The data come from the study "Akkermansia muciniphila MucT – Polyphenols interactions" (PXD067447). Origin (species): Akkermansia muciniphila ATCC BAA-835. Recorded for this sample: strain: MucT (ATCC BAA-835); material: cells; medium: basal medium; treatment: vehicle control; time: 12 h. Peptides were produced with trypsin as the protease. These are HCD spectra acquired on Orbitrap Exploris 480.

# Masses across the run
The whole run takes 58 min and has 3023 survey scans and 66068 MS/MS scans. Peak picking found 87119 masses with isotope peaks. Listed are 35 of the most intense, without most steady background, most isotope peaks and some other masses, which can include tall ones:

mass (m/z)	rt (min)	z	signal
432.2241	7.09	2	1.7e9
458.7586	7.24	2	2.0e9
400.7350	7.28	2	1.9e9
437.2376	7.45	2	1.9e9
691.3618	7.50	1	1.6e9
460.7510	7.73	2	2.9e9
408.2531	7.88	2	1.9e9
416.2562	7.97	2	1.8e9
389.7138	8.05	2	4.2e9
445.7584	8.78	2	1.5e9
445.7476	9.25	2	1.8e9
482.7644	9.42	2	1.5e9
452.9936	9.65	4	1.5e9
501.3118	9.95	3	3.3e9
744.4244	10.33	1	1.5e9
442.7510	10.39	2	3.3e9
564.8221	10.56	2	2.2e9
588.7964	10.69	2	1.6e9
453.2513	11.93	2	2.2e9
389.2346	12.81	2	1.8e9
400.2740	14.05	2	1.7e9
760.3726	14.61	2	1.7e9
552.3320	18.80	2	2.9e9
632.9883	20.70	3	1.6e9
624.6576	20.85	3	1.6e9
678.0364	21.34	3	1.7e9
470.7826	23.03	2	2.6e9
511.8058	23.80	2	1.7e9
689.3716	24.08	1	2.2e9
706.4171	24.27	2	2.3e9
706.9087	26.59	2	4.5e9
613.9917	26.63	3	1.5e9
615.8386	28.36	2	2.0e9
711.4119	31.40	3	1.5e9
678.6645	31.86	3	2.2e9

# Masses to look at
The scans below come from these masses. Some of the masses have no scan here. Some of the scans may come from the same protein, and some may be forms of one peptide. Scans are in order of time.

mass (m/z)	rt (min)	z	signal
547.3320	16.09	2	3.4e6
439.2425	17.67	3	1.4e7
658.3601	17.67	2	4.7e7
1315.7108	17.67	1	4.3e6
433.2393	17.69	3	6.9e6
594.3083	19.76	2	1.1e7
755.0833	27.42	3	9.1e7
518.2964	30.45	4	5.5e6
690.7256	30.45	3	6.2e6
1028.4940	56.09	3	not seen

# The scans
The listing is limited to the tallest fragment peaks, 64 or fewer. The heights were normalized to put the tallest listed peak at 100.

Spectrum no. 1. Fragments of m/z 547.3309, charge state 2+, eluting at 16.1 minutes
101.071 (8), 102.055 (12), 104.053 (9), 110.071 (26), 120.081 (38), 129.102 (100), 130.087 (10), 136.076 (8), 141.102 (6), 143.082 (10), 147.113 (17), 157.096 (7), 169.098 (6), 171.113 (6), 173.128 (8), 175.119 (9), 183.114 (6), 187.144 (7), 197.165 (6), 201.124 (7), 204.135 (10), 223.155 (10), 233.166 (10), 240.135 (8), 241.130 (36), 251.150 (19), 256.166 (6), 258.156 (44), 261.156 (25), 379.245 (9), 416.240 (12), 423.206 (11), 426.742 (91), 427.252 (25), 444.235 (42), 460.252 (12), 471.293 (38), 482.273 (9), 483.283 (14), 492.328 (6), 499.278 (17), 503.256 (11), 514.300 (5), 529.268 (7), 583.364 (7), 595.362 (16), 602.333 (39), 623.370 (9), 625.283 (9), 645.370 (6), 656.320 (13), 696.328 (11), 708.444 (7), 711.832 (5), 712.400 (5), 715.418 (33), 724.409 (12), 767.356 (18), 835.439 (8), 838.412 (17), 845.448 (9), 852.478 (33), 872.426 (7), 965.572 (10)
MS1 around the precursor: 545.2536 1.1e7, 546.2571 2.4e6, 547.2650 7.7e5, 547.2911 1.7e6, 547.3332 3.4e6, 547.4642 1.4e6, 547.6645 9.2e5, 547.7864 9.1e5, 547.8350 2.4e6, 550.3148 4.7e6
Proposed peptides:
1. KIHIMPIGGK (99%)
Ions assigned:
- y(1)-18, 129.102
- y(8)^2, 426.742
- y(6), 602.333
- y(5), 471.293
- y(7), 715.418
- y(8), 852.478
- imm H, 110.071
- y(3), 261.156
- y(1), 147.113
- y(9)^2, 483.283
- y(1)-17, 130.087
- y(2), 204.135
- b(3), 379.245
- imm M, 104.053
- b(5), 623.370
- b(4), 492.328

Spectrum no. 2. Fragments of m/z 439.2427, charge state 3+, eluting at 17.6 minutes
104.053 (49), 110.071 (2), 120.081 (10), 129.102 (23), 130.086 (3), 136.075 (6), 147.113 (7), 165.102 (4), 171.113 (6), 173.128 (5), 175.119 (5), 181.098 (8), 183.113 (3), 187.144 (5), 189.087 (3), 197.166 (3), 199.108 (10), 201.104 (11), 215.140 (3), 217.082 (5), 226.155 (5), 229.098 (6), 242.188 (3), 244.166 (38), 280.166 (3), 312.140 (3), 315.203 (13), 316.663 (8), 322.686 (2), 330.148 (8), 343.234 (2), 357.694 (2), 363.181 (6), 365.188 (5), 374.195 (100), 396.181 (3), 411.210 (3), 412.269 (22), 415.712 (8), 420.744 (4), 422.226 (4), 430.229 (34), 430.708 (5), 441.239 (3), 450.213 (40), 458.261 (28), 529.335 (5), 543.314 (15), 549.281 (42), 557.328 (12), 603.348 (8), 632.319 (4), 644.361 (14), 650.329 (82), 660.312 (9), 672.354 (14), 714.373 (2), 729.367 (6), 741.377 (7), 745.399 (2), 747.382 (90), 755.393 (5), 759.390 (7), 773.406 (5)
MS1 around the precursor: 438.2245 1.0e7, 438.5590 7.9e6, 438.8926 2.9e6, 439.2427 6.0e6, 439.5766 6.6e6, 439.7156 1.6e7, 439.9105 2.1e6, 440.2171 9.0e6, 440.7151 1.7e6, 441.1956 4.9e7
Proposed peptides:
1. KITDVDTLDAPK (99%)
Ions assigned:
- y(2), 244.166
- y(4), 430.229
- b(4), 458.261
- y(1)-18, 129.102
- y(5), 543.314
- y(6), 644.361
- b(6), 672.354
- y(3), 315.203
- b(5), 557.328
- y(1), 147.113
- y(7)-18, 741.377
- y(7), 759.390
- b(7)-18, 755.393
- y(2)-18, 226.155
- b(7), 773.406
- a(5), 529.335
- b(4)-17, 441.239
- y(1)-17, 130.086
- b(2), 242.188
- b(3), 343.234
- y(6)^2, 322.686
Further peaks fit a co-eluting peptide: MPTVSGMR, 2+, precursor 439.72. Ions: y(1) 175.119, b(3) 330.148, y(3) 363.181, y(4) 450.213, y(5) 549.281, y(6) 650.329, y(7) 747.382

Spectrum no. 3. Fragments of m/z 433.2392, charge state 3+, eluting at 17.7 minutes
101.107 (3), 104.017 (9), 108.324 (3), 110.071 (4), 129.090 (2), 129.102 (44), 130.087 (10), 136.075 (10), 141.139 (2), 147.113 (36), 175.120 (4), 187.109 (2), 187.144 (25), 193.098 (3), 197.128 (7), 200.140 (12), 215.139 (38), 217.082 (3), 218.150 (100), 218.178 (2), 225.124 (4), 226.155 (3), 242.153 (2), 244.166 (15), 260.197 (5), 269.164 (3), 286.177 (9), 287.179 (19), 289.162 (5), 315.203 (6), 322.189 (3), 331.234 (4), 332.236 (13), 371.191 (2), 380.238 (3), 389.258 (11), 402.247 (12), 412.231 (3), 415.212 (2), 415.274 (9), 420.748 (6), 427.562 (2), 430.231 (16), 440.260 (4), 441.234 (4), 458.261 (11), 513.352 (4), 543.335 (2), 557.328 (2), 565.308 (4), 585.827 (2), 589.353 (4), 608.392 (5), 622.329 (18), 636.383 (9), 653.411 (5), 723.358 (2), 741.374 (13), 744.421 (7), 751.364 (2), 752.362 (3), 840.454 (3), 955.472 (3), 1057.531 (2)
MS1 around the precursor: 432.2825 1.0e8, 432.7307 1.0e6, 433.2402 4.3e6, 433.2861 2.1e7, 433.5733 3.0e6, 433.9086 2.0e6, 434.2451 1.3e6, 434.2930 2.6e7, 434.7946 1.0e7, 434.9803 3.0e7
Compared with scan 2, this peptide measures about 18.01 Da lighter. Shared peaks include scan 2's b(4), b(5), y(1), y(2), y(3) and y(4). Moved by the same mass: scan 2's y(7) to 741.374.
Proposed peptides:
1. KITDVDT[Dehydrated]LDAPK (70%)
2. KITDVD[Dehydrated]TLDAPK (20%)
These differ only in where the modification sits.
Ions assigned, assuming the first:
- y(1)-18, 129.102
- y(1), 147.113
- y(4), 430.231
- y(2), 244.166
- y(7), 741.374
- b(4), 458.261
- y(1)-17, 130.087
- y(3), 315.203
- b(4)-17, 441.234
- y(2)-18, 226.155
- a(1), 101.107
- y(9), 955.472
- y(8), 840.454
- precursor-17^3, 427.562
- b(5), 557.328
- y(7)-18, 723.358
- y(7)^2, 371.191

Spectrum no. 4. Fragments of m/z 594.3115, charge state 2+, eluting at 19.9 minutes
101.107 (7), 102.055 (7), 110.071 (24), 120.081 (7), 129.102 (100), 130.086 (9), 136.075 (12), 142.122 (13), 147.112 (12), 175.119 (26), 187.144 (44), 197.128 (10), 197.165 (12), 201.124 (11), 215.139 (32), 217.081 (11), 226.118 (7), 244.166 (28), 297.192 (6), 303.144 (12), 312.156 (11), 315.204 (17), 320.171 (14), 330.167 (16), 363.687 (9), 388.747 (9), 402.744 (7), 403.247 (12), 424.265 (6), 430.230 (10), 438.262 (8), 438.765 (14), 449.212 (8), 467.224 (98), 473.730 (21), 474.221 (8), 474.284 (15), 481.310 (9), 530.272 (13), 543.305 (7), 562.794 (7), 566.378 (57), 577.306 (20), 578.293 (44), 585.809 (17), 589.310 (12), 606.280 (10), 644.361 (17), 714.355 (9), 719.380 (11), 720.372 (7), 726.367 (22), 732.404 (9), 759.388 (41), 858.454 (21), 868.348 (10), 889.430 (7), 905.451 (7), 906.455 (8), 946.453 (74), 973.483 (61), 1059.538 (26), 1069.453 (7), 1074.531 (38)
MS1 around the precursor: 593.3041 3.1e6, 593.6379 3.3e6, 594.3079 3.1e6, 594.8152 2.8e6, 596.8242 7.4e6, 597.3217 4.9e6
Compared with scan 2, the neutral mass is about 128.10 Da lighter. Shared peaks include that scan's y(1), y(2), y(3), y(4), y(6) and y(7). Moved by the same mass: scan 2's b(3) to 215.139 (b(2) here), b(4) to 330.167 (b(3) here).
Proposed peptides:
1. ITDVDTLDAPK (99%)
Ions assigned:
- y(1)-18, 129.102
- y(9), 973.483
- a(2), 187.144
- y(7), 759.388
- y(10), 1074.531
- b(2), 215.139
- y(2), 244.166
- y(8), 858.454
- y(3), 315.204
- y(6), 644.361
- b(3), 330.167
- y(1), 147.112
- b(3)-18, 312.156
- y(4), 430.230
- b(2)-18, 197.128
- y(1)-17, 130.086
- imm K, 101.107
- y(3)-18, 297.192
Further peaks fit a co-eluting peptide: KIGYHDWIR, 2+, precursor 594.32. Ions: y(1) 175.119, y(3) 474.284, y(4) 589.310, b(6) 714.355, y(5) 726.367, y(6) 889.430, y(7) 946.453, y(8) 1059.538

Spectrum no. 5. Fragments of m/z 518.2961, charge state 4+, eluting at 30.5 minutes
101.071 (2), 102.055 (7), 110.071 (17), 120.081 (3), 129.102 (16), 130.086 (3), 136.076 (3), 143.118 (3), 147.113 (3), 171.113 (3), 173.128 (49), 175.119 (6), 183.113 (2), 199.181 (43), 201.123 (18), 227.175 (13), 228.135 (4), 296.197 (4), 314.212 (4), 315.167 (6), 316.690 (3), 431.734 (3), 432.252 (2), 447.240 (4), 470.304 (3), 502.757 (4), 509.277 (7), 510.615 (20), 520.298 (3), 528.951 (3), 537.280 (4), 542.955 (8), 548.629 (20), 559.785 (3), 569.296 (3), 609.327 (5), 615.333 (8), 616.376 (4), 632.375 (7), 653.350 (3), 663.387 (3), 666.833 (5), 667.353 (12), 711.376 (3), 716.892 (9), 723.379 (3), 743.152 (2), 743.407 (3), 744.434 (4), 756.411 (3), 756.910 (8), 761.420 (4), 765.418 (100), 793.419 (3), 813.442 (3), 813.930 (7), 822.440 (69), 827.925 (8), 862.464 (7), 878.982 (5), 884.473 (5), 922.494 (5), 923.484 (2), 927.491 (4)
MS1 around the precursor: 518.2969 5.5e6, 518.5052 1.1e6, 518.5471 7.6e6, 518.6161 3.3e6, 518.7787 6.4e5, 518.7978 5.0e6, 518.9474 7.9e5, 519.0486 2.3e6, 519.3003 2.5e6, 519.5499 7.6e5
Proposed peptides:
1. LLSINPVSREVTELSKER (99%)
Ions assigned:
- y(13)^2, 765.418
- y(14)^2, 822.440
- internal LS-28, 173.128
- a(2), 199.181
- y(13)^3, 510.615
- y(14)^3, 548.629
- internal LS, 201.123
- b(2), 227.175
- y(11)^2, 667.353
- y(12)^2, 716.892
- y(13)-17^2, 756.910
- y(16)^3, 615.333
- y(5), 632.375
- y(14)-17^2, 813.930
- y(7), 862.464
- imm E, 102.055
- y(1), 175.119
- internal SIN, 315.167
- y(16)^2, 922.494
- y(15)^2, 878.982
- y(9)-17^2, 537.280
- b(3)-18, 296.197
- y(6), 761.420
- internal IN, 228.135
- y(14)-18^2, 813.442
- y(7)^2, 431.734
- y(13)-18^2, 756.411
- y(6)-18, 743.407
- y(5)^2, 316.690
- y(3), 432.252
- internal LS-18, 183.113

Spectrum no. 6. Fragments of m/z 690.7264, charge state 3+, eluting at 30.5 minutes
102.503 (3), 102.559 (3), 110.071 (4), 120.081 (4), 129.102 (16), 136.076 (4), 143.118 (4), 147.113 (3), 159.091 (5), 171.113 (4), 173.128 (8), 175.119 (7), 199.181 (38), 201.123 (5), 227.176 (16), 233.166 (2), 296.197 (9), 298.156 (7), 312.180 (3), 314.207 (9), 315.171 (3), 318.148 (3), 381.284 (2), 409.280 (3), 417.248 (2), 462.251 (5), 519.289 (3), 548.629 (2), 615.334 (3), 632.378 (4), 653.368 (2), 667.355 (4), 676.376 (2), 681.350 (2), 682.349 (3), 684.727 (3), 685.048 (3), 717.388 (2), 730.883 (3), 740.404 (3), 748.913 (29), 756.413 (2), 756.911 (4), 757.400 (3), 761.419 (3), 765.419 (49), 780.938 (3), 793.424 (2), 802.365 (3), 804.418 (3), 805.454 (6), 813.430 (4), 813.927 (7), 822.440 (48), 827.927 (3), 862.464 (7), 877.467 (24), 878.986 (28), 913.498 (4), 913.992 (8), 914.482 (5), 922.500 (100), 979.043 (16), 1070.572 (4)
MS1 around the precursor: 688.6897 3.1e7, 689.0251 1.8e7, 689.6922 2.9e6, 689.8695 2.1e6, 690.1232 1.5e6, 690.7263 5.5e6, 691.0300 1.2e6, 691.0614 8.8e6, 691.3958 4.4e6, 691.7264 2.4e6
Same neutral mass as scan 5, at another charge and at about the same time. The peaks in common include that scan's y(6), y(7), y(11)^2, y(13)^2, y(14)^2, y(15)^2, y(16)^2 and y(16)^3.
Proposed peptides:
1. LLSINPVSREVTELSKER (99%)
Ions assigned:
- y(16)^2, 922.500
- y(13)^2, 765.419
- y(14)^2, 822.440
- a(2), 199.181
- y(15)^2, 878.986
- b(2), 227.176
- y(17)^2, 979.043
- b(3), 314.207
- b(3)-18, 296.197
- y(16)-17^2, 913.992
- internal LS-28, 173.128
- y(14)-17^2, 813.927
- y(1), 175.119
- y(7), 862.464
- internal LS, 201.123
- y(11)^2, 667.355
- y(5), 632.378
- y(13)-17^2, 756.911
- y(16)-18^2, 913.498
- y(14)-18^2, 813.430
- precursor-17^3, 685.048
- y(4), 519.289
- y(6), 761.419
- y(16)^3, 615.334
- precursor-18^3, 684.727
- b(4)-18, 409.280
- y(13)-18^2, 756.413

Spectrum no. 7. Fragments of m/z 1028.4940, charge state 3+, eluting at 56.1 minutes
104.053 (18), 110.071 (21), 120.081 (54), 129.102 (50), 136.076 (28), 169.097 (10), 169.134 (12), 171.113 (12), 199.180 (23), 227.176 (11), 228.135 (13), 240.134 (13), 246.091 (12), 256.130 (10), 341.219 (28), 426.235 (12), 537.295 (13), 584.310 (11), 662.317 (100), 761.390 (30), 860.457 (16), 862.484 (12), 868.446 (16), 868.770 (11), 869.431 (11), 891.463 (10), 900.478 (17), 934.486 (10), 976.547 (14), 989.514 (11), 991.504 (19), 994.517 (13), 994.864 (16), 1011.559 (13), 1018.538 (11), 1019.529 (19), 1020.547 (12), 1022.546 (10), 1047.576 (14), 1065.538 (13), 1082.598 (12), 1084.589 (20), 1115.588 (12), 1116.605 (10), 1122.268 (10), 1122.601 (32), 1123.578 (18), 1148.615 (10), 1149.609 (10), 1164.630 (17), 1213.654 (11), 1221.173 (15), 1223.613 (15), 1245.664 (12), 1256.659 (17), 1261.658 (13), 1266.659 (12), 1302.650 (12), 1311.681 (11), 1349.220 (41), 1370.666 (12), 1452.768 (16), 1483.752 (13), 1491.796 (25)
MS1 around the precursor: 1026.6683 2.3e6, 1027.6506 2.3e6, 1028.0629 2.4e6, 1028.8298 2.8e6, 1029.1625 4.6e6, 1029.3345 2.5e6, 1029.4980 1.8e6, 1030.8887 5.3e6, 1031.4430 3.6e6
Proposed peptides:
1. SAPVATGPVEGAADFILYDSMMVVPGMTEK (90%)
Ions assigned:
- y(6), 662.317
- imm F, 120.081
- y(1)-18, 129.102
- y(7), 761.390
- imm Y, 136.076
- y(9), 991.504
- b(12)-18, 1019.529
- imm M, 104.053
- y(8), 860.457
- b(14), 1223.613
- a(3), 228.135
- b(16), 1483.752
- b(5), 426.235
- b(15), 1370.666
- b(7), 584.310
- b(3), 256.130
- b(10)-18, 891.463

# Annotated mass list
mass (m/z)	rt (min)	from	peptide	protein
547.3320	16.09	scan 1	KIHIMPIGGK	Putative ATP/GTP-binding protein (B2ULC2)
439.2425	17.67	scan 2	KITDVDTLDAPK	Putative ATP/GTP-binding protein (B2ULC2)
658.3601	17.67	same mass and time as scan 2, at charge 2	KITDVDTLDAPK	Putative ATP/GTP-binding protein (B2ULC2)
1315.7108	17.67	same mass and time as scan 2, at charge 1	KITDVDTLDAPK	Putative ATP/GTP-binding protein (B2ULC2)
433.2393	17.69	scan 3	KITDVDT[Dehydrated]LDAPK (site uncertain)	Putative ATP/GTP-binding protein (B2ULC2)
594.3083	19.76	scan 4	ITDVDTLDAPK	Putative ATP/GTP-binding protein (B2ULC2)
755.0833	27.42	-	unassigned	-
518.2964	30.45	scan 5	LLSINPVSREVTELSKER	Putative ATP/GTP-binding protein (B2ULC2)
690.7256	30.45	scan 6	LLSINPVSREVTELSKER	Putative ATP/GTP-binding protein (B2ULC2)
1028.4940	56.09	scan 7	SAPVATGPVEGAADFILYDSMMVVPGMTEK	Putative ATP/GTP-binding protein (B2ULC2)

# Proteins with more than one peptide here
- Scans 1, 2, 3, 4, 5, 6 and 7: 5 peptides of Putative ATP/GTP-binding protein (Amuc_0066, B2ULC2). These scans cover residues 87-98, 210-227 and 264-303 of its 304 residues.